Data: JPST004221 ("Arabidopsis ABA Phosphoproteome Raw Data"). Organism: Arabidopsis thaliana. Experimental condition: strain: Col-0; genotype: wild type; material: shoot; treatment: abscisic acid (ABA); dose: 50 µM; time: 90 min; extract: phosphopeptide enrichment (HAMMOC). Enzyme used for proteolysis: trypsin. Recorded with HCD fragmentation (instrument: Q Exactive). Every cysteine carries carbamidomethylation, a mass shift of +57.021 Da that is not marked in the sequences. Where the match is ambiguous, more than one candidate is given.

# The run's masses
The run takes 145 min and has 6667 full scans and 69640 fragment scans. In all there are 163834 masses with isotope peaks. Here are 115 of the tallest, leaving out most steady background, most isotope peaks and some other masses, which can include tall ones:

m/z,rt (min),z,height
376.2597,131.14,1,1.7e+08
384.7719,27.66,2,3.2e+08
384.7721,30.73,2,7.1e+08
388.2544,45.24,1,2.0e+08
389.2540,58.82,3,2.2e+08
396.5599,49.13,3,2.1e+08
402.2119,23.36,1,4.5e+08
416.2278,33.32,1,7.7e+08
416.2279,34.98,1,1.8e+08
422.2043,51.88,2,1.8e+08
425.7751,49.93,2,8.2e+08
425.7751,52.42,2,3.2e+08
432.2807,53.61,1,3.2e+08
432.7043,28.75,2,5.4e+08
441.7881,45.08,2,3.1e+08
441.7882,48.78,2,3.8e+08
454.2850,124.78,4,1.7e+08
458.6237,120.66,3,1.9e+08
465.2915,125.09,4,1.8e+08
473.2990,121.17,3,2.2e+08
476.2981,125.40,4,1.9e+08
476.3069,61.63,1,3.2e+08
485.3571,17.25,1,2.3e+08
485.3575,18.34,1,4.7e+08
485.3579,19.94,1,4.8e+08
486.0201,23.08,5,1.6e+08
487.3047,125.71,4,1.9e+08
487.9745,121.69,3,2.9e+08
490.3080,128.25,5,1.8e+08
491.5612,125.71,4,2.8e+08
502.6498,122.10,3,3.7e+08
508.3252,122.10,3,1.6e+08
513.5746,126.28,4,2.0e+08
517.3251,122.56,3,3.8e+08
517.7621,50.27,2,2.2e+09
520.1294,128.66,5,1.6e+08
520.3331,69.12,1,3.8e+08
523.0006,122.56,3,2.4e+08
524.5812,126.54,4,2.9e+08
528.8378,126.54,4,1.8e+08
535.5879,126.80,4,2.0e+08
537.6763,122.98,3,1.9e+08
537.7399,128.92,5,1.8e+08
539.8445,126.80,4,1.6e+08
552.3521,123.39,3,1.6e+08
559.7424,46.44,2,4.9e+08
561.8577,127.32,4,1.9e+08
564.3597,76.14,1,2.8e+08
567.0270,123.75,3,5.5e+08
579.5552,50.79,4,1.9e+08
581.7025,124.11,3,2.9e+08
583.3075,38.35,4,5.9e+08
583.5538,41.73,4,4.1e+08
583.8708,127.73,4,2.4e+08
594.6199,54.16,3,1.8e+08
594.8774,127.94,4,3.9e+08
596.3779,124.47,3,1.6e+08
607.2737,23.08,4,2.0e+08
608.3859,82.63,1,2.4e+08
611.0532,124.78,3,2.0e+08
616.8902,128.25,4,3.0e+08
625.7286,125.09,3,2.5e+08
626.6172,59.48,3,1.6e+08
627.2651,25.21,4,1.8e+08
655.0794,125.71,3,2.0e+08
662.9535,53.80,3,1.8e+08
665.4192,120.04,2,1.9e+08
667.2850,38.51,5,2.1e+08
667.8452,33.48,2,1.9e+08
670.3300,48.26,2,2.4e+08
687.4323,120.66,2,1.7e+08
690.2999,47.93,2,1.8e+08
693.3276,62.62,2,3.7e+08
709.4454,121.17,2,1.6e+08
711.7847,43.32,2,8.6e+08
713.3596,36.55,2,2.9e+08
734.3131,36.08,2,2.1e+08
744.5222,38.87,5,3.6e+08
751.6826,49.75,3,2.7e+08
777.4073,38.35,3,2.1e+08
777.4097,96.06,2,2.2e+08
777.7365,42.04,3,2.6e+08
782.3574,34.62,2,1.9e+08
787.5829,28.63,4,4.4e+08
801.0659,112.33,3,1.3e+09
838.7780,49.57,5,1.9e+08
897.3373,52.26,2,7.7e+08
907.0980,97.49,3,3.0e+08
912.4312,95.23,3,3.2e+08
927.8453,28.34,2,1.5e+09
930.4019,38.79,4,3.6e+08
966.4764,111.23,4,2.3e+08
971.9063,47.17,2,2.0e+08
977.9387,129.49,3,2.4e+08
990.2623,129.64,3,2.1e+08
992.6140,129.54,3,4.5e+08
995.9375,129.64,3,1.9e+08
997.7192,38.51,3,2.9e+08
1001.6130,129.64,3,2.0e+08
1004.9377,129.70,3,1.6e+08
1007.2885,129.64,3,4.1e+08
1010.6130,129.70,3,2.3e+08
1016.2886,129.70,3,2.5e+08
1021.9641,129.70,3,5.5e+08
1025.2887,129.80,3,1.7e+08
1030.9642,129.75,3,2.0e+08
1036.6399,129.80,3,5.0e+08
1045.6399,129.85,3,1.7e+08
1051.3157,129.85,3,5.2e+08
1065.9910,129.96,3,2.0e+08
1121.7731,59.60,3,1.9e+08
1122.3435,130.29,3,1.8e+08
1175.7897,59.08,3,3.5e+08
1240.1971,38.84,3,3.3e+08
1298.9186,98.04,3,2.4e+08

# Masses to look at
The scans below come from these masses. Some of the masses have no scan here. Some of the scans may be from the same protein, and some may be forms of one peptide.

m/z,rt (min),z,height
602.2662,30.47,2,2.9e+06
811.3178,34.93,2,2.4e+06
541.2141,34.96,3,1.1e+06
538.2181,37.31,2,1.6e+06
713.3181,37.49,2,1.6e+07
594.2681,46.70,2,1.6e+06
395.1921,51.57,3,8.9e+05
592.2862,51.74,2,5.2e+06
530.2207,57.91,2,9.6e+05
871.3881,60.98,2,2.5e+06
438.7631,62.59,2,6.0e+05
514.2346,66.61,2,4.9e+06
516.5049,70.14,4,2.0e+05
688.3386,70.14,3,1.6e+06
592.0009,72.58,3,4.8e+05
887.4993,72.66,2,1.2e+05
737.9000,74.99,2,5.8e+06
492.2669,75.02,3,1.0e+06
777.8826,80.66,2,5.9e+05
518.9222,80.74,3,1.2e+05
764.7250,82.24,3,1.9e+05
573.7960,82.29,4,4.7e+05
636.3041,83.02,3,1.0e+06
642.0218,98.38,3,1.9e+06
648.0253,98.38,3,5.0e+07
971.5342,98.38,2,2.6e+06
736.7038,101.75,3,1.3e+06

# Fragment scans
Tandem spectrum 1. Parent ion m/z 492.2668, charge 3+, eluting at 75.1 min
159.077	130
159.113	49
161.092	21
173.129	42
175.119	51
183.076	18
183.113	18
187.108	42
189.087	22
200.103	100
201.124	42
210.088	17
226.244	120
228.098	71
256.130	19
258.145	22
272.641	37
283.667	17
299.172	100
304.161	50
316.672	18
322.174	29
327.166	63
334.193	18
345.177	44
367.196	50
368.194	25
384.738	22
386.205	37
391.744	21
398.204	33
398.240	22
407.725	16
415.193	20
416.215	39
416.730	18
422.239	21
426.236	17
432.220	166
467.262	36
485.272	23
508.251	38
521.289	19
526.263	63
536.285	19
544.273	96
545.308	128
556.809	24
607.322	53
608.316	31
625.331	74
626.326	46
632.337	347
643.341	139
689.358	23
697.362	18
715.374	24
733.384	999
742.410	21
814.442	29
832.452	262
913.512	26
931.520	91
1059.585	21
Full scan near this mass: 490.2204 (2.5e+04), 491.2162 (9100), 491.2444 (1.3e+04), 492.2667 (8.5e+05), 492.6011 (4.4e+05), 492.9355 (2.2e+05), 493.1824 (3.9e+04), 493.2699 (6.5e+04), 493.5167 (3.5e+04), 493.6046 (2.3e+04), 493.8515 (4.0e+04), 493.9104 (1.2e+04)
Proposed peptides: {"ASSVAQVVTSLQER": "99%"}
Source protein: ATP synthase subunit alpha, chloroplastic (atpA, P56757)
Assignments:
175.119,y(1)
304.161,y(2)
432.220,y(3)
545.308,y(4)
632.337,y(5)
316.672,y(5)++
733.384,y(6)
367.196,y(6)++
832.452,y(7)
416.730,y(7)++
931.520,y(8)
1059.585,y(9)
159.077,b(2)
345.177,b(4)
416.215,b(5)
544.273,b(6)
643.341,b(7)
742.410,b(8)
415.193,y(3)-NH3
715.374,y(6)-H2O
814.442,y(7)-H2O
407.725,y(7)-H2O++
913.512,y(8)-H2O
521.289,y(9)-H2O++
556.809,y(10)-H2O++
228.098,b(3)-H2O
327.166,b(4)-H2O
398.204,b(5)-H2O
526.263,b(6)-H2O
625.331,b(7)-H2O
159.113,SV-CO internal
161.092,TS-CO internal
173.129,VT-CO internal
183.113,VT-H2O internal
187.108,SV internal
189.087,TS internal
200.103,AQ internal
201.124,VT internal
258.145,SVA internal
299.172,VAQ internal
386.205,SVAQ internal
398.240,VAQV internal

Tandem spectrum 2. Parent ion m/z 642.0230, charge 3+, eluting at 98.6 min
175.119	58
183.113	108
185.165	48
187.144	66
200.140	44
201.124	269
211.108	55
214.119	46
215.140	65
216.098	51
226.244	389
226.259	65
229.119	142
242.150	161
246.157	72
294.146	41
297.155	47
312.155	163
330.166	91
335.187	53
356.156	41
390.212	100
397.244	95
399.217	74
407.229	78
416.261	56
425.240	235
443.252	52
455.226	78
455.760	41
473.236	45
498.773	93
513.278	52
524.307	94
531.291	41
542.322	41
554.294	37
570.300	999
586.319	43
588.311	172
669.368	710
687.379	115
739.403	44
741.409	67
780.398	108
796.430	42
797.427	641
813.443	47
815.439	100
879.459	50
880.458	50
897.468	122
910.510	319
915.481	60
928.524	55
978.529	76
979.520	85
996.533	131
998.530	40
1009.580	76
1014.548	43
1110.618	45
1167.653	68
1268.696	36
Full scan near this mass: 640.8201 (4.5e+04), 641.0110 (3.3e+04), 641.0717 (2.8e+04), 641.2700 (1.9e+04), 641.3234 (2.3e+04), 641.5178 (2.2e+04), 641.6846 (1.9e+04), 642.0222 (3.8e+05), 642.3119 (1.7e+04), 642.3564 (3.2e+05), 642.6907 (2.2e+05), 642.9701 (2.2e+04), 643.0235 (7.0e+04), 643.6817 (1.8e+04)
Proposed peptides: none found

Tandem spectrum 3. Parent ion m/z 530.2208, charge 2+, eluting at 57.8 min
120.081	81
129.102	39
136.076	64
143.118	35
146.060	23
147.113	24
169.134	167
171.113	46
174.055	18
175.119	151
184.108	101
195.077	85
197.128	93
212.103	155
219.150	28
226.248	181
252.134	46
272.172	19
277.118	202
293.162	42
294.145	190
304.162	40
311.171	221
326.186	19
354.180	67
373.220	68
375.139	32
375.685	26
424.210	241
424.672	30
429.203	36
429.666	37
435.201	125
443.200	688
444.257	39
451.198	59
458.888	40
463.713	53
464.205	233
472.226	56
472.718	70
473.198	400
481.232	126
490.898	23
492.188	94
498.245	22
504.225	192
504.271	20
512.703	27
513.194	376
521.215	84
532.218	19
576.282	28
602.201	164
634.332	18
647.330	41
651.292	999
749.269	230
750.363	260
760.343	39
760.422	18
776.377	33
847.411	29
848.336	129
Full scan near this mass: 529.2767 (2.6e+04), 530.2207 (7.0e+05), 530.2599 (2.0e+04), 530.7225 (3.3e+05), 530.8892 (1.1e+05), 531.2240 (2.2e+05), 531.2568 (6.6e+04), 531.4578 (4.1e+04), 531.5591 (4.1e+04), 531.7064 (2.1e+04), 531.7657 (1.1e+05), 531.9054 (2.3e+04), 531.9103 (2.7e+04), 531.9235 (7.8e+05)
Proposed peptides: {"NPVFS(ph)MER": "99%"}
Source protein: Calcium-dependent lipid-binding family protein (At1g48090, A0A1P8AMQ1)
Assignments:
175.119,y(1)
304.162,y(2)
435.201,y(3)
602.201,y(4)
749.269,y(5)
375.139,y(5)++
848.336,y(6)
424.672,y(6)++
473.198,y(7)++
212.103,b(2)
311.171,b(3)
504.225,y(4)-H3PO4
651.292,y(5)-H3PO4
750.363,y(6)-H3PO4
375.685,y(6)-H3PO4++
847.411,y(7)-H3PO4
424.210,y(7)-H3PO4++
195.077,b(2)-NH3
293.162,b(3)-H2O
294.145,b(3)-NH3
184.108,a(2)
481.232,precursor-H3PO4++
521.215,precursor-H2O++
169.134,PV-CO internal
197.128,PV internal
120.081,F immonium

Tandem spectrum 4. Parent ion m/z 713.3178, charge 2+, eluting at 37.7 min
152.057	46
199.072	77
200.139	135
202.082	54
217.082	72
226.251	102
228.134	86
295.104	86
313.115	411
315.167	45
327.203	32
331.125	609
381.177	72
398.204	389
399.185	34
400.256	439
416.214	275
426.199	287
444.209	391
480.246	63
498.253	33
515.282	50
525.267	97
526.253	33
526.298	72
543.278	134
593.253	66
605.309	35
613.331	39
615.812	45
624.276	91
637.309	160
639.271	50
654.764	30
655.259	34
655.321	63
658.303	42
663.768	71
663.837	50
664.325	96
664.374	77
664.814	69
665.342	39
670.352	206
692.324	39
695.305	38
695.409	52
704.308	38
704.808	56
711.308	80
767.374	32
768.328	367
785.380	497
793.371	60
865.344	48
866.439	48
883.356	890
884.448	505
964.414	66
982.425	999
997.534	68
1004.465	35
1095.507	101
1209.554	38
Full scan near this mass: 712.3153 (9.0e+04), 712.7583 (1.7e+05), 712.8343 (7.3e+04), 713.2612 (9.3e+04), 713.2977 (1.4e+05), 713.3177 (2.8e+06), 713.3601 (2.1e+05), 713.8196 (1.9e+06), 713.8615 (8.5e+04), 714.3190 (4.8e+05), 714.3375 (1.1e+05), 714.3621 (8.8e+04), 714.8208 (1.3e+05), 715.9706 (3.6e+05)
Proposed peptides: {"ESNIVDGSGS(ph)PGVK": "99%"}
Source protein: Protein transport protein SEC16A homolog (MAG5, Q9FGK9)
Assignments:
400.256,y(4)
624.276,y(6)
711.308,y(7)
768.328,y(8)
883.356,y(9)
982.425,y(10)
1095.507,y(11)
1209.554,y(12)
217.082,b(2)
331.125,b(3)
444.209,b(4)
543.278,b(5)
658.303,b(6)
526.298,y(6)-H3PO4
613.331,y(7)-H3PO4
670.352,y(8)-H3PO4
785.380,y(9)-H3PO4
865.344,y(9)-H2O
884.448,y(10)-H3PO4
964.414,y(10)-H2O
997.534,y(11)-H3PO4
199.072,b(2)-H2O
313.115,b(3)-H2O
426.199,b(4)-H2O
525.267,b(5)-H2O
526.253,b(5)-NH3
416.214,a(4)
515.282,a(5)
664.325,precursor-H3PO4++
704.308,precursor-H2O++
704.808,precursor-NH3++
200.139,NI-CO internal
202.082,SN internal
228.134,NI internal
315.167,SNI internal
327.203,NIV internal

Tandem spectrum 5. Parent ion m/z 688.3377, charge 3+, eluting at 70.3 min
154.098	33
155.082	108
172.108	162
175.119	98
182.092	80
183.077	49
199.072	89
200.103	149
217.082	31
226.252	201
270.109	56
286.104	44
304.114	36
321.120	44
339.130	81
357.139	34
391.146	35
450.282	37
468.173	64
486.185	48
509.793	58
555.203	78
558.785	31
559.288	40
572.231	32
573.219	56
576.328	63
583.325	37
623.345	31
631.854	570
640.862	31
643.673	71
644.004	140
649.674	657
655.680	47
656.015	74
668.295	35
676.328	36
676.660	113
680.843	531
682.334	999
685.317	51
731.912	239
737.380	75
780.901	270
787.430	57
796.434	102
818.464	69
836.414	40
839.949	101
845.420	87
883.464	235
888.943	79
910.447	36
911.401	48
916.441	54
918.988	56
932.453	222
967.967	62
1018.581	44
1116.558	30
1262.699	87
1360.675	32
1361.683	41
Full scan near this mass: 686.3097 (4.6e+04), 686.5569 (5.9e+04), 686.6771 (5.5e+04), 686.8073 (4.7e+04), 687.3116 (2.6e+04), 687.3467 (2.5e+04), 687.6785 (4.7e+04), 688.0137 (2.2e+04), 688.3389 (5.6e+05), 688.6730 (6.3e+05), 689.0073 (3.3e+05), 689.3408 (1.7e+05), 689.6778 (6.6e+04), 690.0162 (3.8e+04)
Proposed peptides: {"QASSESLPFSLNKGS(ph)FKR": "99%"}
Source protein: Calcium-dependent lipid-binding family protein (At1g48090, A0A1P8AMQ1)
Assignments:
175.119,y(1)
450.282,y(3)
916.441,y(7)
1116.558,y(9)
558.785,y(9)++
1360.675,y(11)
680.843,y(11)++
737.380,y(12)++
780.901,y(13)++
845.420,y(14)++
888.943,y(15)++
932.453,y(16)++
967.967,y(17)++
200.103,b(2)
576.328,y(5)-H3PO4
818.464,y(7)-H3PO4
1018.581,y(9)-H3PO4
509.793,y(9)-H3PO4++
583.325,y(10)-H3PO4++
1262.699,y(11)-H3PO4
631.854,y(11)-H3PO4++
731.912,y(13)-H3PO4++
796.434,y(14)-H3PO4++
836.414,y(14)-H2O++
839.949,y(15)-H3PO4++
883.464,y(16)-H3PO4++
918.988,y(17)-H3PO4++
182.092,b(2)-H2O
183.077,b(2)-NH3
270.109,b(3)-NH3
357.139,b(4)-NH3
486.185,b(5)-NH3
572.231,b(6)-H2O
573.219,b(6)-NH3
685.317,b(7)-H2O
172.108,a(2)
655.680,precursor-H3PO4+++
682.334,precursor-H2O+++
199.072,SE-H2O internal
217.082,SE internal
286.104,SSE-H2O internal
304.114,SSE internal
391.146,SSES internal
559.288,PFSLN internal
656.015,precursor-H3PO4+++ iso1
1361.683,y(11) iso1

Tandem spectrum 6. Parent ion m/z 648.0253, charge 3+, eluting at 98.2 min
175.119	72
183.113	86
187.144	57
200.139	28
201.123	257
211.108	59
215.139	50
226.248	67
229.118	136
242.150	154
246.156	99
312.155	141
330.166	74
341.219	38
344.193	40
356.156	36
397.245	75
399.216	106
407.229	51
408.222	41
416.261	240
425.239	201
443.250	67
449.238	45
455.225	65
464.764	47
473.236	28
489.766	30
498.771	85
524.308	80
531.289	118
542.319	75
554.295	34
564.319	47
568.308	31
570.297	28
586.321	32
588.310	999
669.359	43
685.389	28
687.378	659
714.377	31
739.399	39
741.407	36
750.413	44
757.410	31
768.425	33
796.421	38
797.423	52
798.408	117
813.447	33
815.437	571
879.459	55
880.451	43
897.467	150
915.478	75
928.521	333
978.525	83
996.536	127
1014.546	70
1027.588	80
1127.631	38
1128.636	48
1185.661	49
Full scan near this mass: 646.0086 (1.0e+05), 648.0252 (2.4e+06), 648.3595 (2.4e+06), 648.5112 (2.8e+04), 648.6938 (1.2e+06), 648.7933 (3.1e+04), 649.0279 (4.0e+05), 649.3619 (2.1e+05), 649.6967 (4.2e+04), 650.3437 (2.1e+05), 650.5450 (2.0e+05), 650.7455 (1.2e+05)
Proposed peptides: {"EVTIVNTGTVLQVGDGIAR": "99%"}
Source protein: ATP synthase subunit alpha, chloroplastic (atpA, P56757)
Assignments:
175.119,y(1)
246.156,y(2)
416.261,y(4)
531.289,y(5)
588.310,y(6)
687.378,y(7)
344.193,y(7)++
815.437,y(8)
408.222,y(8)++
928.521,y(9)
464.764,y(9)++
1027.588,y(10)
1128.636,y(11)
1185.661,y(12)
750.413,y(15)++
229.118,b(2)
330.166,b(3)
443.250,b(4)
542.319,b(5)
757.410,b(7)
915.478,b(9)
1014.546,b(10)
1127.631,b(11)
570.297,y(6)-H2O
797.423,y(8)-H2O
798.408,y(8)-NH3
399.216,y(8)-H2O++
741.407,y(15)-H2O++
211.108,b(2)-H2O
312.155,b(3)-H2O
425.239,b(4)-H2O
524.308,b(5)-H2O
739.399,b(7)-H2O
796.421,b(8)-H2O
897.467,b(9)-H2O
996.536,b(10)-H2O
201.123,a(2)
187.144,TI-CO internal
215.139,TI internal
242.150,LQ internal
341.219,VLQ internal

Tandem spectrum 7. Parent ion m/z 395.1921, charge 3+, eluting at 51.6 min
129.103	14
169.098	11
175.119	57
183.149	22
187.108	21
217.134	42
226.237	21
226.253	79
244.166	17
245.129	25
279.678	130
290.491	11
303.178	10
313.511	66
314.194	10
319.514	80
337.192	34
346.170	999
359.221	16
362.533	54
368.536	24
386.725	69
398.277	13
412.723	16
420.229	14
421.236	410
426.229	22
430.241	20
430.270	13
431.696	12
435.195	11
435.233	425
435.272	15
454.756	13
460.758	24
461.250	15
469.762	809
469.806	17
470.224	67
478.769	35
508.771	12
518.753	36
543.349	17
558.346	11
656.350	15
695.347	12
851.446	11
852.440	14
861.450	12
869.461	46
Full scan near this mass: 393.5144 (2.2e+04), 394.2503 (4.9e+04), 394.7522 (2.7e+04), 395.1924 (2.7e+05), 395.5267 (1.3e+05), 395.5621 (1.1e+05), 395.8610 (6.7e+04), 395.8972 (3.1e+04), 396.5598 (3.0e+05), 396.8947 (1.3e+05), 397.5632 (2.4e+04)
Proposed peptides: {"FPS(ph)VDNIRR": "99%"}
Source protein: Protein transport protein SEC16A homolog (MAG5, Q9FGK9)
Assignments:
175.119,y(1)
558.346,y(4)
279.678,y(4)++
337.192,y(5)++
386.725,y(6)++
470.224,y(7)++
518.753,y(8)++
346.170,y(8)+++
245.129,b(2)
314.194,y(2)-NH3
656.350,y(5)-NH3
421.236,y(7)-H3PO4++
469.762,y(8)-H3PO4++
217.134,a(2)
362.533,precursor-H3PO4+++

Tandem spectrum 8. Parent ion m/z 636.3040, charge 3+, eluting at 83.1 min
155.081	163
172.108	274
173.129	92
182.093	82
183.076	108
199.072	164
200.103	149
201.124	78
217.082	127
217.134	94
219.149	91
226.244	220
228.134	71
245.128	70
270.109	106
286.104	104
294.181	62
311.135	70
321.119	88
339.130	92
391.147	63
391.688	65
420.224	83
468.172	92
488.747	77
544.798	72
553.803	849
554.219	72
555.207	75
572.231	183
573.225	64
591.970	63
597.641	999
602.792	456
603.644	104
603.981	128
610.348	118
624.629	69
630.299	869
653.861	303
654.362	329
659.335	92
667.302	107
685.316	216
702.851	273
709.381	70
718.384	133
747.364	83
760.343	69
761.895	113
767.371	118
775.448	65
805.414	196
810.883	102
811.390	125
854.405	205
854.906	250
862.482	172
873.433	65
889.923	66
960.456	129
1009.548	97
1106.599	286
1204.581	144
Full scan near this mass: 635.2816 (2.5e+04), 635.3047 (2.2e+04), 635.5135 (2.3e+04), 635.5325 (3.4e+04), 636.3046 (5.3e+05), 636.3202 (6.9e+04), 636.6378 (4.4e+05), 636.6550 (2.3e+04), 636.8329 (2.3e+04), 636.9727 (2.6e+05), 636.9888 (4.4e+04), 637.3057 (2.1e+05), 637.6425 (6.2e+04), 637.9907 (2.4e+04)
Compared with scan 5, the neutral mass is about 156.10 Da lighter. Recurring here: scan 5's b(2). Shifted by that mass, divided by the ion's charge: that scan's y(3) to 294.181 (y(2) here), y(7) to 760.343 (y(6) here), y(9) to 960.456 (y(8) here), y(11) to 1204.581 (y(10) here), y(11)++ to 602.792 (y(10)++ here).
Proposed peptides: {"QASSESLPFSLNKGS(ph)FK": "99%"}
Source protein: Calcium-dependent lipid-binding family protein (At1g48090, A0A1P8AMQ1)
Assignments:
294.181,y(2)
760.343,y(6)
960.456,y(8)
1204.581,y(10)
602.792,y(10)++
659.335,y(11)++
702.851,y(12)++
767.371,y(13)++
810.883,y(14)++
854.405,y(15)++
889.923,y(16)++
200.103,b(2)
420.224,y(4)-H3PO4
775.448,y(7)-H3PO4
862.482,y(8)-H3PO4
1009.548,y(9)-H3PO4
1106.599,y(10)-H3PO4
553.803,y(10)-H3PO4++
610.348,y(11)-H3PO4++
653.861,y(12)-H3PO4++
718.384,y(13)-H3PO4++
761.895,y(14)-H3PO4++
805.414,y(15)-H3PO4++
182.093,b(2)-H2O
183.076,b(2)-NH3
270.109,b(3)-NH3
572.231,b(6)-H2O
685.316,b(7)-H2O
172.108,a(2)
603.644,precursor-H3PO4+++
630.299,precursor-H2O+++
173.129,SL-CO internal
199.072,SE-H2O internal
201.124,SL internal
217.082,SE internal
217.134,PF-CO internal
228.134,LN internal
245.128,PF internal
391.147,SSES internal
603.981,precursor-H3PO4+++ iso1
654.362,y(12)-H3PO4++ iso1
811.390,y(14)++ iso1
854.906,y(15)++ iso1

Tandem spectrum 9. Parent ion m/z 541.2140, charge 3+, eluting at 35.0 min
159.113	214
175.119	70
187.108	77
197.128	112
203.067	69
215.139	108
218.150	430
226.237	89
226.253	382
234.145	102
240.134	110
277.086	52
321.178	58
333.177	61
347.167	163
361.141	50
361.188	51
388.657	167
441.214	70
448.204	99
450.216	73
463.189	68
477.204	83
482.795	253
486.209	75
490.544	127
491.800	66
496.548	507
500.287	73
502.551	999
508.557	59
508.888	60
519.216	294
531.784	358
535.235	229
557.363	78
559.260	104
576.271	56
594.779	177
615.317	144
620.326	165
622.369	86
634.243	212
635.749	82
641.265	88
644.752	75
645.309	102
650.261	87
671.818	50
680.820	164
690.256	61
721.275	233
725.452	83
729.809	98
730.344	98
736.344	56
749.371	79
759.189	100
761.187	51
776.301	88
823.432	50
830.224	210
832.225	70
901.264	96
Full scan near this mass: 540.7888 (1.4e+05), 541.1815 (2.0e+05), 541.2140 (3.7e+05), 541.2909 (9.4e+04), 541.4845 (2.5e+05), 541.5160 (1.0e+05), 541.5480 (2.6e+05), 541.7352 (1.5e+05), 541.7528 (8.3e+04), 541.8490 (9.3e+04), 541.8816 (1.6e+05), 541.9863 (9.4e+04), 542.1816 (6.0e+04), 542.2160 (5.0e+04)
Proposed peptides: {"ELKFDDGS(ph)DSDDAK": "99%"}
Source protein: Protein transport protein SEC16A homolog (MAG5, Q9FGK9)
Assignments:
218.150,y(2)
333.177,y(3)
448.204,y(4)
535.235,y(5)
650.261,y(6)
690.256,y(12)++
776.301,y(8)-H3PO4
388.657,y(8)-H3PO4++
641.265,y(12)-H3PO4++
500.287,b(4)-H2O
615.317,b(5)-H2O
730.344,b(6)-H2O
215.139,a(2)
508.557,precursor-H3PO4+++
508.888,precursor-H3PO4+++ iso1

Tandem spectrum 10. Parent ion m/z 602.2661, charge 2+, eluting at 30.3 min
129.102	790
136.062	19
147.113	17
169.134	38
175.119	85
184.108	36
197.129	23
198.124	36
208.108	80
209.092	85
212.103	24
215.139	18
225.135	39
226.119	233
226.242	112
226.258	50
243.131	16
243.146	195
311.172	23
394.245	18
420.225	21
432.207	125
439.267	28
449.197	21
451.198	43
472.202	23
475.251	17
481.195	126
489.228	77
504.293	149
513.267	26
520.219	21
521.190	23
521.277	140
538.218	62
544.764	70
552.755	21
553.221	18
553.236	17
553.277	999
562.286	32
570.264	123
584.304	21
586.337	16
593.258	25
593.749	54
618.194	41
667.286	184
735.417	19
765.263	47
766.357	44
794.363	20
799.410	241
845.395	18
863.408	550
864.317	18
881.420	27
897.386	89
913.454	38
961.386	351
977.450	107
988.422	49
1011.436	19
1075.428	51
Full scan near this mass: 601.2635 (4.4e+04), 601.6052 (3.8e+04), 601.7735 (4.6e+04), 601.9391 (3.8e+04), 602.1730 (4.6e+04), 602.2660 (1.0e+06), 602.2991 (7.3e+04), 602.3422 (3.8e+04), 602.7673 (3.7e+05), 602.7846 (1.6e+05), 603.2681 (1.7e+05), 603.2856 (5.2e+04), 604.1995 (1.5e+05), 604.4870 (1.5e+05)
Proposed peptides: {"KNPVFS(ph)M(ox)ER": "99%"}
Source protein: Calcium-dependent lipid-binding family protein (At1g48090, A0A1P8AMQ1)
Assignments:
175.119,y(1)
451.198,y(3)
618.194,y(4)
765.263,y(5)
961.386,y(7)
481.195,y(7)++
1075.428,y(8)
538.218,y(8)++
243.146,b(2)
439.267,b(4)
586.337,b(5)
520.219,y(4)-H3PO4
667.286,y(5)-H3PO4
766.357,y(6)-H3PO4
863.408,y(7)-H3PO4
897.386,y(7)-CH4SO
432.207,y(7)-H3PO4++
449.197,y(7)-CH4SO++
977.450,y(8)-H3PO4
1011.436,y(8)-CH4SO
489.228,y(8)-H3PO4++
225.135,b(2)-H2O
226.119,b(2)-NH3
553.277,precursor-H3PO4++
570.264,precursor-CH4SO++
593.258,precursor-H2O++
593.749,precursor-NH3++
169.134,PV-CO internal
184.108,NP-CO internal
197.129,PV internal
212.103,NP internal
311.172,NPV internal

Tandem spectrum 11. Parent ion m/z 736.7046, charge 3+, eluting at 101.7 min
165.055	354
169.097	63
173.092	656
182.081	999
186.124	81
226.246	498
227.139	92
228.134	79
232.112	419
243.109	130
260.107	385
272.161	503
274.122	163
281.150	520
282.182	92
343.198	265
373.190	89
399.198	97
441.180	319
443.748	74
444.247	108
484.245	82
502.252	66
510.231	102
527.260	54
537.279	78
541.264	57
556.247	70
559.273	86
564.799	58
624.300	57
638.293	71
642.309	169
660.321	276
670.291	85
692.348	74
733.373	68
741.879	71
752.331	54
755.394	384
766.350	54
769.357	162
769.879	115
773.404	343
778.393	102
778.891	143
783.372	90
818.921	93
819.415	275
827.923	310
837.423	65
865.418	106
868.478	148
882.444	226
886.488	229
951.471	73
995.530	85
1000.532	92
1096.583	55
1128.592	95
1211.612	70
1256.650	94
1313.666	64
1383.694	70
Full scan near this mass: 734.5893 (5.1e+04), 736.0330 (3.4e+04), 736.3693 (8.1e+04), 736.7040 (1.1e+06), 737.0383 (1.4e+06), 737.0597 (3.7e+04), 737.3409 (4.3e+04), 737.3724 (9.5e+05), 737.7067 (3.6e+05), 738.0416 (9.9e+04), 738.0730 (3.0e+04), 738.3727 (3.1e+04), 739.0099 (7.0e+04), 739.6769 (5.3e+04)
Proposed peptides: {"TAVATDTILNQQGQNVICVY": "99%"}
Source protein: ATP synthase subunit alpha, chloroplastic (atpA, P56757)
Assignments:
182.081,y(1)
281.150,y(2)
441.180,y(3)
173.092,b(2)
272.161,b(3)
343.198,b(4)
444.247,b(5)
559.273,b(6)
660.321,b(7)
773.404,b(8)
886.488,b(9)
1000.532,b(10)
1128.592,b(11)
1256.650,b(12)
1313.666,b(13)
541.264,b(6)-H2O
642.309,b(7)-H2O
755.394,b(8)-H2O
868.478,b(9)-H2O
228.134,LN internal
232.112,CV-CO internal
243.109,NQ internal
260.107,CV internal
274.122,IC internal
373.190,VIC internal
399.198,GQNV internal

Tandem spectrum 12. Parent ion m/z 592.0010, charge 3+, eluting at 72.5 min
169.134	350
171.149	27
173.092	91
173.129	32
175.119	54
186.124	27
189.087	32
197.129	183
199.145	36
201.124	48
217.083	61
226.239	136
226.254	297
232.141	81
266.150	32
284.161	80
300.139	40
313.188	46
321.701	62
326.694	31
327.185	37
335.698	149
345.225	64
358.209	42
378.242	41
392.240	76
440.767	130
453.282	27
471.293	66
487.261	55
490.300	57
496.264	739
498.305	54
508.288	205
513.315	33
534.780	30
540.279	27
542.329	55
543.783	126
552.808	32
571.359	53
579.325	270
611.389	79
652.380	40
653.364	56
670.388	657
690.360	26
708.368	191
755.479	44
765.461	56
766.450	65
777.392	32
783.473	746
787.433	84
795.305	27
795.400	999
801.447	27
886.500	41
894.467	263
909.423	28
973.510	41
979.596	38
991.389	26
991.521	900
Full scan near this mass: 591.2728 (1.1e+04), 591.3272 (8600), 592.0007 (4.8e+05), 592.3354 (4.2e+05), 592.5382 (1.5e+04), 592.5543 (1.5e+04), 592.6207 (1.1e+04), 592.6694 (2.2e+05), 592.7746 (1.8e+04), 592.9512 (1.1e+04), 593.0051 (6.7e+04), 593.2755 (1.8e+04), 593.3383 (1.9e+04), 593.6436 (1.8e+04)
Proposed peptides: {"ATGKIAQIPVSEAYLGR": "99%"}
Source protein: ATP synthase subunit alpha, chloroplastic (atpA, P56757)
Assignments:
175.119,y(1)
232.141,y(2)
345.225,y(3)
508.288,y(4)
579.325,y(5)
708.368,y(6)
795.400,y(7)
894.467,y(8)
991.521,y(9)
496.264,y(9)++
552.808,y(10)++
801.447,y(15)++
173.092,b(2)
358.209,b(4)
471.293,b(5)
542.329,b(6)
670.388,b(7)
335.698,b(7)++
783.473,b(8)
392.240,b(8)++
440.767,b(9)++
979.596,b(10)
490.300,b(10)++
690.360,y(6)-H2O
777.392,y(7)-H2O
973.510,y(9)-H2O
487.261,y(9)-H2O++
453.282,b(5)-H2O
652.380,b(7)-H2O
653.364,b(7)-NH3
326.694,b(7)-H2O++
327.185,b(7)-NH3++
765.461,b(8)-H2O
766.450,b(8)-NH3
755.479,a(8)
169.134,PV-CO internal
186.124,GK internal
189.087,SE-CO internal
197.129,PV internal
217.083,SE internal
266.150,PVS-H2O internal
284.161,PVS internal
313.188,IAQ internal

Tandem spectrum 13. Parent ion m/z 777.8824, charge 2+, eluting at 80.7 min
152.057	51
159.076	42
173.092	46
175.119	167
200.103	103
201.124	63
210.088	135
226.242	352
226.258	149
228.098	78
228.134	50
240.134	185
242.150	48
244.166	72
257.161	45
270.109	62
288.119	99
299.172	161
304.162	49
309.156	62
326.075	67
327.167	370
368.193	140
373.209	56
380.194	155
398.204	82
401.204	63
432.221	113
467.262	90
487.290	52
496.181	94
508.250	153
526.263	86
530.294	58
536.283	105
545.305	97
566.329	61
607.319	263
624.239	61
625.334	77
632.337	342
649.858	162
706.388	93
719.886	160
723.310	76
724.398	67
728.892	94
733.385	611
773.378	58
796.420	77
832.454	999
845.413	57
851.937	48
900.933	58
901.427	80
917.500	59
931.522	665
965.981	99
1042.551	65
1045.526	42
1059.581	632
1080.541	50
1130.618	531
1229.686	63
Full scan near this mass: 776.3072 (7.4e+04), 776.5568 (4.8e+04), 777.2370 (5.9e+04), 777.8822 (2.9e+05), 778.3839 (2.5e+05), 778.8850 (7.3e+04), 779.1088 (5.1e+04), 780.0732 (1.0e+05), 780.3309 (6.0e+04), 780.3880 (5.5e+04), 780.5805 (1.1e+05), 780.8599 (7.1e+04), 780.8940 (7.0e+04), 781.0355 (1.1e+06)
Relative to scan 1, the neutral mass is about 79.97 Da heavier. The peaks in common include that scan's y(2), y(3), y(4), y(5), y(6), y(7), y(8) and y(9). Moved by the same mass: that scan's b(5) to 496.181, b(6) to 624.239, b(7) to 723.310.
Proposed peptides: {"ASS(ph)VAQVVTSLQER": "98%"}
Source protein: ATP synthase subunit alpha, chloroplastic (atpA, P56757)
Assignments:
175.119,y(1)
304.162,y(2)
432.221,y(3)
545.305,y(4)
632.337,y(5)
733.385,y(6)
832.454,y(7)
931.522,y(8)
1059.581,y(9)
530.294,y(9)++
1130.618,y(10)
1229.686,y(11)
159.076,b(2)
326.075,b(3)
496.181,b(5)
624.239,b(6)
723.310,b(7)
1042.551,y(9)-NH3
649.858,y(12)-H3PO4++
228.098,b(3)-H3PO4
327.167,b(4)-H3PO4
398.204,b(5)-H3PO4
526.263,b(6)-H3PO4
625.334,b(7)-H3PO4
724.398,b(8)-H3PO4
728.892,precursor-H3PO4++
200.103,AQ internal
201.124,VT internal
228.134,QV internal
242.150,LQ internal
299.172,VAQ internal

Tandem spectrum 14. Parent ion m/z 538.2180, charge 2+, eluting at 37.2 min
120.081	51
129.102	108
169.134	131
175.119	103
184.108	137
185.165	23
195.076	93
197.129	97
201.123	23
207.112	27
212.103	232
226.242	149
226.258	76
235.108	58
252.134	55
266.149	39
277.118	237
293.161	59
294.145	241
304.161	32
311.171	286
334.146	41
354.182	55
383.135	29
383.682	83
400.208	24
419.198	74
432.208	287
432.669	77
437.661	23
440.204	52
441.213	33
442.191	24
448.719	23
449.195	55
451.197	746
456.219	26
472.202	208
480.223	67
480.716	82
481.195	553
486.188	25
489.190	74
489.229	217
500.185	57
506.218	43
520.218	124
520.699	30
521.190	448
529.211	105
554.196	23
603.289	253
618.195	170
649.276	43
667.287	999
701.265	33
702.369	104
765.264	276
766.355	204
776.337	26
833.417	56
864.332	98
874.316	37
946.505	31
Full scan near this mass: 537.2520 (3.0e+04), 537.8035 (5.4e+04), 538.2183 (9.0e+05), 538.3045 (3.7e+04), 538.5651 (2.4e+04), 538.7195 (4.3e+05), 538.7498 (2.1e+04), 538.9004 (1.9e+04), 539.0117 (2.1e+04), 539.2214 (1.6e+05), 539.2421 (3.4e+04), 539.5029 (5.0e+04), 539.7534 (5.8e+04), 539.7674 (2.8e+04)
Against scan 3, this peptide measures about 15.99 Da heavier. Recurring here: scan 3's b(2), b(3), y(1) and y(2). Moved by the same mass, divided by the ion's charge: that scan's y(3) to 451.197, y(4) to 618.195, y(5) to 765.264, y(5)++ to 383.135, y(6) to 864.332.
Proposed peptides: {"NPVFS(ph)M(ox)ER": "99%"}
Source protein: Calcium-dependent lipid-binding family protein (At1g48090, A0A1P8AMQ1)
Assignments:
175.119,y(1)
304.161,y(2)
451.197,y(3)
618.195,y(4)
765.264,y(5)
383.135,y(5)++
864.332,y(6)
432.669,y(6)++
481.195,y(7)++
212.103,b(2)
311.171,b(3)
520.218,y(4)-H3PO4
554.196,y(4)-CH4SO
667.287,y(5)-H3PO4
701.265,y(5)-CH4SO
334.146,y(5)-H3PO4++
766.355,y(6)-H3PO4
383.682,y(6)-H3PO4++
432.208,y(7)-H3PO4++
449.195,y(7)-CH4SO++
195.076,b(2)-NH3
293.161,b(3)-H2O
294.145,b(3)-NH3
441.213,b(4)-NH3
184.108,a(2)
489.229,precursor-H3PO4++
506.218,precursor-CH4SO++
529.211,precursor-H2O++
169.134,PV-CO internal
197.129,PV internal
120.081,F immonium

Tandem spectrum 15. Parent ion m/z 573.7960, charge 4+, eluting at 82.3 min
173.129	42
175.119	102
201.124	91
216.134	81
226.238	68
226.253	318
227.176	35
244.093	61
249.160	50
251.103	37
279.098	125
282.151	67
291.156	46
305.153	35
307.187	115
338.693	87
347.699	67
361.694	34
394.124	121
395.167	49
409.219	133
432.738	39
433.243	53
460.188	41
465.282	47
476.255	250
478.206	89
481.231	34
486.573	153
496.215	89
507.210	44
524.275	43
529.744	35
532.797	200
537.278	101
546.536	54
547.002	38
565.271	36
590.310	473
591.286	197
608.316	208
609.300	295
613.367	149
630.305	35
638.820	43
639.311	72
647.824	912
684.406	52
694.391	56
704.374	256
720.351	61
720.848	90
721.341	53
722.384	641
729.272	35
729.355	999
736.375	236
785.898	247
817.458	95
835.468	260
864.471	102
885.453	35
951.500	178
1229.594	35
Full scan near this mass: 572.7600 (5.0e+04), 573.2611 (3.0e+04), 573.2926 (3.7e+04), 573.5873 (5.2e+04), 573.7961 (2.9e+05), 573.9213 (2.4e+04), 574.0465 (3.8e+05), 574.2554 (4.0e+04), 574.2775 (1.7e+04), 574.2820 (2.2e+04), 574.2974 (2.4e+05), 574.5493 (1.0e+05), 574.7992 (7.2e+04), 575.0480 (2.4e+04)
Proposed peptides: {"EQHTLIIYDDLSKQAQAYR": "99%"}
Source protein: ATP synthase subunit alpha, chloroplastic (atpA, P56757)
Assignments:
175.119,y(1)
409.219,y(3)
537.278,y(4)
608.316,y(5)
736.375,y(6)
864.471,y(7)
432.738,y(7)++
951.500,y(8)
476.255,y(8)++
532.797,y(9)++
590.310,y(10)++
647.824,y(11)++
729.355,y(12)++
486.573,y(12)+++
785.898,y(13)++
395.167,b(3)
496.215,b(4)
609.300,b(5)
305.153,b(5)++
722.384,b(6)
361.694,b(6)++
835.468,b(7)
638.820,y(11)-H2O++
639.311,y(11)-NH3++
720.351,y(12)-H2O++
720.848,y(12)-NH3++
478.206,b(4)-H2O
591.286,b(5)-H2O
704.374,b(6)-H2O
817.458,b(7)-H2O
694.391,a(6)
173.129,LS-CO internal
201.124,LS internal
216.134,SK internal
227.176,LI internal
251.103,YD-CO internal
279.098,YD internal
394.124,YDD internal
465.282,HTLI internal
507.210,IYDD internal

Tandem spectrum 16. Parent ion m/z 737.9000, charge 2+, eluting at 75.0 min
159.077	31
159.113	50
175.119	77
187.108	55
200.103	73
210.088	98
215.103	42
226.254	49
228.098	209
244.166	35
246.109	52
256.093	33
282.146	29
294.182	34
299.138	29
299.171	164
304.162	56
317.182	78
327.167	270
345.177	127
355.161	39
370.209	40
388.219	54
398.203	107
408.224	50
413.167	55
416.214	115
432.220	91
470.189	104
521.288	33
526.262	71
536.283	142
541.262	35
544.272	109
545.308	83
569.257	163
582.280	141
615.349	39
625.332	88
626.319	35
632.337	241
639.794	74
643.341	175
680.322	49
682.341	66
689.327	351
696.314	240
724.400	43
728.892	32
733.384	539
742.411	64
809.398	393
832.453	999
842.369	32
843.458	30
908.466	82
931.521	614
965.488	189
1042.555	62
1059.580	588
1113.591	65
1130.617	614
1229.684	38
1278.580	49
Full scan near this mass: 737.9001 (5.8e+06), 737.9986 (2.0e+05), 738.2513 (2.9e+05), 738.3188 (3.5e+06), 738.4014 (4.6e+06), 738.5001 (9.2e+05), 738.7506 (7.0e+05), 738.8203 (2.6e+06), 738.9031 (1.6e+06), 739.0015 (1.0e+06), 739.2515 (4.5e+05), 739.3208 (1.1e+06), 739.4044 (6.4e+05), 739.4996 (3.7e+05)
The same neutral mass as scan 1, in a different charge state and at about the same time. Recurring here: that scan's y(2), y(3), y(4), y(5), y(6), y(7), y(8) and y(9).
Proposed peptides: {"ASSVAQVVTSLQER": "99%"}
Source protein: ATP synthase subunit alpha, chloroplastic (atpA, P56757)
Assignments:
175.119,y(1)
304.162,y(2)
432.220,y(3)
545.308,y(4)
632.337,y(5)
733.384,y(6)
832.453,y(7)
931.521,y(8)
1059.580,y(9)
1130.617,y(10)
1229.684,y(11)
615.349,y(11)++
159.077,b(2)
246.109,b(3)
345.177,b(4)
416.214,b(5)
544.272,b(6)
643.341,b(7)
742.411,b(8)
843.458,b(9)
1042.555,y(9)-NH3
521.288,y(9)-H2O++
1113.591,y(10)-NH3
228.098,b(3)-H2O
327.167,b(4)-H2O
398.203,b(5)-H2O
526.262,b(6)-H2O
625.332,b(7)-H2O
626.319,b(7)-NH3
724.400,b(8)-H2O
317.182,a(4)
388.219,a(5)
728.892,precursor-H2O++
159.113,SV-CO internal
187.108,SV internal
200.103,AQ internal
299.171,VAQ internal

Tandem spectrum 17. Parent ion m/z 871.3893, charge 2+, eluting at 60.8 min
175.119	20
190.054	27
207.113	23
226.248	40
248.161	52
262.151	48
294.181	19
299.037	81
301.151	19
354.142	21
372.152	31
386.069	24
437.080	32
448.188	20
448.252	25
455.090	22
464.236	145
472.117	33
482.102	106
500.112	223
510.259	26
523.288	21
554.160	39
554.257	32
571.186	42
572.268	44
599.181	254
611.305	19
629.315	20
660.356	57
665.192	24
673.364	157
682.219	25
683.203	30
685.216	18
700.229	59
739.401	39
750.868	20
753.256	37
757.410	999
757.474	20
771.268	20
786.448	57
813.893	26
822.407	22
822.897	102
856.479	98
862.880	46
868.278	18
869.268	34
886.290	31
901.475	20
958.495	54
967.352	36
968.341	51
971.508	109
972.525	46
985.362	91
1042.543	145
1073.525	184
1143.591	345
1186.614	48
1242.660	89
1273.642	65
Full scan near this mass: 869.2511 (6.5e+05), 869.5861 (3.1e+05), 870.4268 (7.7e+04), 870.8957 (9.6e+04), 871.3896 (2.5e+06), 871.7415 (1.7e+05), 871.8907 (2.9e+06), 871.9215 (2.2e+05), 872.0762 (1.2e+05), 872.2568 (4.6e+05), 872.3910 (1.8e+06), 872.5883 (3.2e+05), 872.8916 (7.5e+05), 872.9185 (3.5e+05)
Proposed peptides: {"SGSGTS(ph)LNGDLPQSVSR": "45%", "SGSGT(ph)SLNGDLPQSVSR": "20%", "S(ph)GSGTSLNGDLPQSVSR": "15%", "SGS(ph)GTSLNGDLPQSVSR": "5%"}
Source protein: Protein transport protein SEC16A homolog (MAG5, Q9FGK9)
Assignments (first sequence):
175.119,y(1)
262.151,y(2)
448.252,y(4)
673.364,y(6)
786.448,y(7)
901.475,y(8)
958.495,y(9)
372.152,b(5)-H2O
572.268,b(7)-H3PO4
822.407,precursor-H3PO4++
862.880,precursor-NH3++

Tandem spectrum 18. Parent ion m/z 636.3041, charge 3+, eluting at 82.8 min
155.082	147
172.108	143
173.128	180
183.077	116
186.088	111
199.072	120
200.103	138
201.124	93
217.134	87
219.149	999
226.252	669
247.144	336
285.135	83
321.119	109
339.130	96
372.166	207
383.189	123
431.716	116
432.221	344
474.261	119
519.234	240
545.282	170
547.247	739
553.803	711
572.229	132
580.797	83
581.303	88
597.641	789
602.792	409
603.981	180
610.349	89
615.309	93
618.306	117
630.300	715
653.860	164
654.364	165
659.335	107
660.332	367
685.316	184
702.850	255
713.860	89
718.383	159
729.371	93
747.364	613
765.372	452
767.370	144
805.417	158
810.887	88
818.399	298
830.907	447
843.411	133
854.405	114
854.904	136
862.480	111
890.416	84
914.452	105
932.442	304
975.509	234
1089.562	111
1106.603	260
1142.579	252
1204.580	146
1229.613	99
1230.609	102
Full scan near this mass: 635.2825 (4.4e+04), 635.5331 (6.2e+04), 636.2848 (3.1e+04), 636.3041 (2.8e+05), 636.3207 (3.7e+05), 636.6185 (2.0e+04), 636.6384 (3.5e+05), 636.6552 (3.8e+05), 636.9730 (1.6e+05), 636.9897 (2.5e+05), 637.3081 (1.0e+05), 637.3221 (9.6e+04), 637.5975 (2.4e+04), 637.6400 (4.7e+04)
The same precursor as scan 8 and at about the same time. Recurring here: scan 8's b(2), y(10), y(10)++, y(11)++, y(12)++, y(13)++, y(14)++ and y(15)++.
Proposed peptides: {"QASSESLPFSLNKGS(ph)FK": "60%", "QASSESLPFS(ph)LNKGSFK": "25%"}
Source protein: Calcium-dependent lipid-binding family protein (At1g48090, A0A1P8AMQ1)
Assignments (first sequence):
1204.580,y(10)
602.792,y(10)++
659.335,y(11)++
702.850,y(12)++
767.370,y(13)++
810.887,y(14)++
854.405,y(15)++
200.103,b(2)
862.480,y(8)-H3PO4
1106.603,y(10)-H3PO4
553.803,y(10)-H3PO4++
610.349,y(11)-H3PO4++
653.860,y(12)-H3PO4++
718.383,y(13)-H3PO4++
805.417,y(15)-H3PO4++
183.077,b(2)-NH3
572.229,b(6)-H2O
685.316,b(7)-H2O
172.108,a(2)
630.300,precursor-H2O+++
654.364,y(12)-H3PO4++ iso1
854.904,y(15)++ iso1
Apparently also in the isolation window: FVYAHFPINASIDGNNK (3+), giving b(2) 247.144, y(4) 432.221, y(5) 547.247, b(5) 618.306, y(6) 660.332, y(7) 747.364, b(6) 765.372, y(8) 818.399, y(9) 932.442, b(8) 975.509, y(11) 1142.579

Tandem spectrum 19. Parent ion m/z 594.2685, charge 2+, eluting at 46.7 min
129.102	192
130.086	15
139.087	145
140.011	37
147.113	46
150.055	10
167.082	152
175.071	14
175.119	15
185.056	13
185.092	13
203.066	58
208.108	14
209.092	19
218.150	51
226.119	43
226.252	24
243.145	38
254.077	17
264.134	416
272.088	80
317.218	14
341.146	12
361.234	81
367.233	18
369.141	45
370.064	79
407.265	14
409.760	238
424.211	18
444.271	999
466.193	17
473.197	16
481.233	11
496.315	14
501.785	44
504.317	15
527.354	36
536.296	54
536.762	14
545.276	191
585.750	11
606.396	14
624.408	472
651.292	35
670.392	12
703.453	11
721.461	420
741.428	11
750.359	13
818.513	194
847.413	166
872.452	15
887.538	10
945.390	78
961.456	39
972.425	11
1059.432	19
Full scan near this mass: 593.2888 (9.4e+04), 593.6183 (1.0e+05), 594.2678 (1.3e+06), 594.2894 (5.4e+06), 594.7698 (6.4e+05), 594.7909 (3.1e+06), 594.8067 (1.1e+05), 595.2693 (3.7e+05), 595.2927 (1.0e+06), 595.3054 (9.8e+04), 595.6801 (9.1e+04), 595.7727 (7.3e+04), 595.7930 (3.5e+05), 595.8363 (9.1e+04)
Relative to scan 10, the neutral mass is about 16.00 Da lighter. The peaks in common include that scan's b(2) and y(1). Shifted by that mass, divided by the ion's charge: that scan's y(7) to 945.390, y(7)++ to 473.197, y(8) to 1059.432.
Proposed peptides: {"KNPVFS(ph)MER": "90%"}
Source protein: Calcium-dependent lipid-binding family protein (At1g48090, A0A1P8AMQ1)
Assignments:
175.119,y(1)
945.390,y(7)
473.197,y(7)++
1059.432,y(8)
243.145,b(2)
651.292,y(5)-H3PO4
750.359,y(6)-H3PO4
847.413,y(7)-H3PO4
424.211,y(7)-H3PO4++
961.456,y(8)-H3PO4
481.233,y(8)-H3PO4++
226.119,b(2)-NH3
545.276,precursor-H3PO4++
585.750,precursor-NH3++

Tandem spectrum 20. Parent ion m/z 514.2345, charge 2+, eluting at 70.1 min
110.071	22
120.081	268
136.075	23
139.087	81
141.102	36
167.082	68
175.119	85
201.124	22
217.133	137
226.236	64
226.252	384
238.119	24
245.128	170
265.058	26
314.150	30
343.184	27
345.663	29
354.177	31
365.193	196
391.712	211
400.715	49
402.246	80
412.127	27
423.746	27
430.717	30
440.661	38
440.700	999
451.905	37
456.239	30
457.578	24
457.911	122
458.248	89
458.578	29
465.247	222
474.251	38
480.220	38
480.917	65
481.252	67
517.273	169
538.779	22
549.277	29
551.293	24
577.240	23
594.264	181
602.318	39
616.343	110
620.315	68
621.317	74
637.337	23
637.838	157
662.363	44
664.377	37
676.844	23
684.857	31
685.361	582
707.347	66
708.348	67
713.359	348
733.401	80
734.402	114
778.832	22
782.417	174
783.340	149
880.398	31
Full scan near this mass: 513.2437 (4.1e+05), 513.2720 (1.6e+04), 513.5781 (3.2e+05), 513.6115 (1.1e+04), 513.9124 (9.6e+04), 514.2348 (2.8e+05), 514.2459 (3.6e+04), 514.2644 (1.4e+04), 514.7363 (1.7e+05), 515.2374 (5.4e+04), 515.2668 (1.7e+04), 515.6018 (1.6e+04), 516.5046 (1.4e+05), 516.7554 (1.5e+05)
Compared with scan 7, this peptide measures about 156.10 Da lighter. The peaks in common include scan 7's b(2) and y(1). Shifted by that mass, divided by the ion's charge: scan 7's y(4) to 402.246 (y(3) here), y(8)++ to 440.700 (y(7)++ here).
Proposed peptides: {"FPS(ph)VDNIR": "99%"}
Source protein: Protein transport protein SEC16A homolog (MAG5, Q9FGK9)
Assignments:
175.119,y(1)
402.246,y(3)
517.273,y(4)
616.343,y(5)
783.340,y(6)
880.398,y(7)
440.700,y(7)++
245.128,b(2)
412.127,b(3)
685.361,y(6)-H3PO4
343.184,y(6)-H3PO4++
782.417,y(7)-H3PO4
391.712,y(7)-H3PO4++
314.150,b(3)-H3PO4
217.133,a(2)
465.247,precursor-H3PO4++
265.058,PS(ph) internal
120.081,F immonium

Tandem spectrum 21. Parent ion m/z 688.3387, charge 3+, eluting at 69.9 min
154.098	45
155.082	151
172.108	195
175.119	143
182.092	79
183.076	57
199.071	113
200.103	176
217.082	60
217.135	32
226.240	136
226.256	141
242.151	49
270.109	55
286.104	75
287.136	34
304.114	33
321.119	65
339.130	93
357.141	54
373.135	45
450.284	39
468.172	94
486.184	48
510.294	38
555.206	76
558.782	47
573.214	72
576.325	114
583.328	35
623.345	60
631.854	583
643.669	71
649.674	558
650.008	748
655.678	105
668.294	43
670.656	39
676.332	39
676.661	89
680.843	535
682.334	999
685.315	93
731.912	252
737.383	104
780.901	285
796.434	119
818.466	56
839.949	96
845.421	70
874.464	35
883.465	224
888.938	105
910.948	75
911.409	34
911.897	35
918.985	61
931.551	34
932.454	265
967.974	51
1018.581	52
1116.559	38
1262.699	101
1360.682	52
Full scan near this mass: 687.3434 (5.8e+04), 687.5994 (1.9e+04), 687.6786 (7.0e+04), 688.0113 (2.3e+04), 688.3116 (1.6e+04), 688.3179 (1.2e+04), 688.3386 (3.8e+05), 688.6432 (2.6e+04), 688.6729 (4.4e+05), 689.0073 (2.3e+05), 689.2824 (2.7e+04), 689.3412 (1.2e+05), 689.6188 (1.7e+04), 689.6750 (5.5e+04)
The same precursor as scan 5 and at about the same time. Recurring here: scan 5's y(11), y(11)++, y(12)++, y(13)++, y(14)++, y(15)++, y(16)++ and y(17)++.
Proposed peptides: {"QASSESLPFSLNKGS(ph)FKR": "99%"}
Source protein: Calcium-dependent lipid-binding family protein (At1g48090, A0A1P8AMQ1)
Assignments:
175.119,y(1)
450.284,y(3)
1116.559,y(9)
558.782,y(9)++
1360.682,y(11)
680.843,y(11)++
737.383,y(12)++
780.901,y(13)++
845.421,y(14)++
888.938,y(15)++
932.454,y(16)++
967.974,y(17)++
200.103,b(2)
287.136,b(3)
217.135,y(3)-NH3++
576.325,y(5)-H3PO4
818.466,y(7)-H3PO4
931.551,y(8)-H3PO4
1018.581,y(9)-H3PO4
583.328,y(10)-H3PO4++
1262.699,y(11)-H3PO4
631.854,y(11)-H3PO4++
731.912,y(13)-H3PO4++
796.434,y(14)-H3PO4++
839.949,y(15)-H3PO4++
883.465,y(16)-H3PO4++
918.985,y(17)-H3PO4++
182.092,b(2)-H2O
183.076,b(2)-NH3
270.109,b(3)-NH3
357.141,b(4)-NH3
486.184,b(5)-NH3
573.214,b(6)-NH3
685.315,b(7)-H2O
172.108,a(2)
655.678,precursor-H3PO4+++
682.334,precursor-H2O+++
199.071,SE-H2O internal
217.082,SE internal
286.104,SSE-H2O internal
304.114,SSE internal

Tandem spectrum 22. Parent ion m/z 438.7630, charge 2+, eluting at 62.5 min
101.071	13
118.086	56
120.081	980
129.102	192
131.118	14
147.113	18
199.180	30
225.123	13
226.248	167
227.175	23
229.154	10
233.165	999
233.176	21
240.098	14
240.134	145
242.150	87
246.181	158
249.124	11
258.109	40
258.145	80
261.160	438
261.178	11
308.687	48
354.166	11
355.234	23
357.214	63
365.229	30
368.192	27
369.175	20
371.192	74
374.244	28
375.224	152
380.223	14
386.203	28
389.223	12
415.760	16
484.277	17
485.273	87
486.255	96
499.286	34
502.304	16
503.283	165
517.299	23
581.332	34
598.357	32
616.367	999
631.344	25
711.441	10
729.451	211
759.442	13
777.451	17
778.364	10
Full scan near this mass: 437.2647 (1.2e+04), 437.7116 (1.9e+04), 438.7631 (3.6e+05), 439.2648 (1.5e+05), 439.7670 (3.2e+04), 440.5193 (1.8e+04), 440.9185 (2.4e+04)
Proposed peptides: {"FLLQEKV": "90%"}
Source protein: ATP synthase subunit alpha, chloroplastic (atpA, P56757)
Assignments:
118.086,y(1)
246.181,y(2)
375.224,y(3)
503.283,y(4)
616.367,y(5)
308.687,y(5)++
729.451,y(6)
365.229,y(6)++
261.160,b(2)
374.244,b(3)
502.304,b(4)
631.344,b(5)
759.442,b(6)
380.223,b(6)++
229.154,y(2)-NH3
357.214,y(3)-H2O
486.255,y(4)-NH3
598.357,y(5)-H2O
711.441,y(6)-H2O
485.273,b(4)-NH3
233.165,a(2)
199.180,LL-CO internal
227.175,LL internal
240.098,QE-H2O internal
240.134,EK-H2O internal
242.150,LQ internal
258.109,QE internal
258.145,EK internal
355.234,LLQ internal
368.192,QEK-H2O internal
371.192,LQE internal
386.203,QEK internal
484.277,LLQE internal
499.286,LQEK internal
101.071,Q immonium
120.081,F immonium

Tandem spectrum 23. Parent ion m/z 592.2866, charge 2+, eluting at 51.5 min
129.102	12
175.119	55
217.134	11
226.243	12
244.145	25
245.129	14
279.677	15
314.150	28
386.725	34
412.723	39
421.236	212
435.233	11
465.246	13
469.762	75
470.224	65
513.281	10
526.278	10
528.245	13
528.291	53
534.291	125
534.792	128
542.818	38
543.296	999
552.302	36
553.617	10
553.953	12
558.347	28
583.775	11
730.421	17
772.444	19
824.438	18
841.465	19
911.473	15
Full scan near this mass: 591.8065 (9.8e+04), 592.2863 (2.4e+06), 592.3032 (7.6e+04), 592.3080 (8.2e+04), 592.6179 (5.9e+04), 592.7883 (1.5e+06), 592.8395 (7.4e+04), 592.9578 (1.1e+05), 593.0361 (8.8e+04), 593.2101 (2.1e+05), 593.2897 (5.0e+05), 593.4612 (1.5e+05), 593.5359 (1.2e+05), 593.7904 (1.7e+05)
The same neutral mass as scan 7, in a different charge state and at about the same time. Shared peaks include that scan's b(2), y(1), y(4), y(4)++, y(6)++ and y(7)++.
Proposed peptides: {"FPS(ph)VDNIRR": "99%"}
Source protein: Protein transport protein SEC16A homolog (MAG5, Q9FGK9)
Assignments:
175.119,y(1)
558.347,y(4)
279.677,y(4)++
772.444,y(6)
386.725,y(6)++
470.224,y(7)++
245.129,b(2)
841.465,y(7)-H3PO4
421.236,y(7)-H3PO4++
469.762,y(8)-H3PO4++
314.150,b(3)-H3PO4
528.245,b(5)-H3PO4
911.473,b(8)-H3PO4
217.134,a(2)
543.296,precursor-H3PO4++
583.775,precursor-NH3++

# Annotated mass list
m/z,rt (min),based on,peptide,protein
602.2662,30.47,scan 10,KNPVFS(ph)M(ox)ER,Calcium-dependent lipid-binding family protein (A0A1P8AMQ1)
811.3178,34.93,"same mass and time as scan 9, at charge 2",ELKFDDGS(ph)DSDDAK,MAG5
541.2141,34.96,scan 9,ELKFDDGS(ph)DSDDAK,MAG5
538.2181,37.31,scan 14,NPVFS(ph)M(ox)ER,Calcium-dependent lipid-binding family protein (A0A1P8AMQ1)
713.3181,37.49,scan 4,ESNIVDGSGS(ph)PGVK,MAG5
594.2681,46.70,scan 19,KNPVFS(ph)MER,Calcium-dependent lipid-binding family protein (A0A1P8AMQ1)
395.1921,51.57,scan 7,FPS(ph)VDNIRR,MAG5
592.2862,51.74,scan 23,FPS(ph)VDNIRR,MAG5
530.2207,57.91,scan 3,NPVFS(ph)MER,Calcium-dependent lipid-binding family protein (A0A1P8AMQ1)
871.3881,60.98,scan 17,SGSGTS(ph)LNGDLPQSVSR (site uncertain),MAG5
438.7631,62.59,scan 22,FLLQEKV,atpA
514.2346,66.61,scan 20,FPS(ph)VDNIR,MAG5
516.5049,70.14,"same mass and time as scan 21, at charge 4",QASSESLPFSLNKGS(ph)FKR,Calcium-dependent lipid-binding family protein (A0A1P8AMQ1)
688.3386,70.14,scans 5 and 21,QASSESLPFSLNKGS(ph)FKR,Calcium-dependent lipid-binding family protein (A0A1P8AMQ1)
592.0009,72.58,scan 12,ATGKIAQIPVSEAYLGR,atpA
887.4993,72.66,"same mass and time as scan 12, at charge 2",ATGKIAQIPVSEAYLGR,atpA
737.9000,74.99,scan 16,ASSVAQVVTSLQER,atpA
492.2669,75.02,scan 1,ASSVAQVVTSLQER,atpA
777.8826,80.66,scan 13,ASS(ph)VAQVVTSLQER,atpA
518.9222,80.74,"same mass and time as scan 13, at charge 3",ASS(ph)VAQVVTSLQER,atpA
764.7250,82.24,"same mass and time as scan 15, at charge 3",EQHTLIIYDDLSKQAQAYR,atpA
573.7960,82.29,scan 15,EQHTLIIYDDLSKQAQAYR,atpA
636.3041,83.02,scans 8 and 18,QASSESLPFSLNKGS(ph)FK,Calcium-dependent lipid-binding family protein (A0A1P8AMQ1)
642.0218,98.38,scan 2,no label,-
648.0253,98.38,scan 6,EVTIVNTGTVLQVGDGIAR,atpA
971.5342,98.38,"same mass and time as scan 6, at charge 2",EVTIVNTGTVLQVGDGIAR,atpA
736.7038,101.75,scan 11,TAVATDTILNQQGQNVICVY,atpA

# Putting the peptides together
- Scans 1, 6, 11, 12, 13, 15, 16 and 22: 6 peptides of ATP synthase subunit alpha, chloroplastic (atpA, P56757). These scans cover residues 23-41, 91-107, 177-196, 203-216, 254-272 and 501-507 of its 507 residues.
- Scans 3, 5, 8, 10, 14, 18, 19 and 21: 4 peptides of Calcium-dependent lipid-binding family protein (At1g48090, A0A1P8AMQ1). These scans cover residues 1695-1712 and 3232-3240 of its 4173 residues.
- Scans 4, 7, 9, 17, 20 and 23: 5 peptides of Protein transport protein SEC16A homolog (MAG5, Q9FGK9). These scans cover residues 36-49, 131-144 and 1281-1306 of its 1350 residues.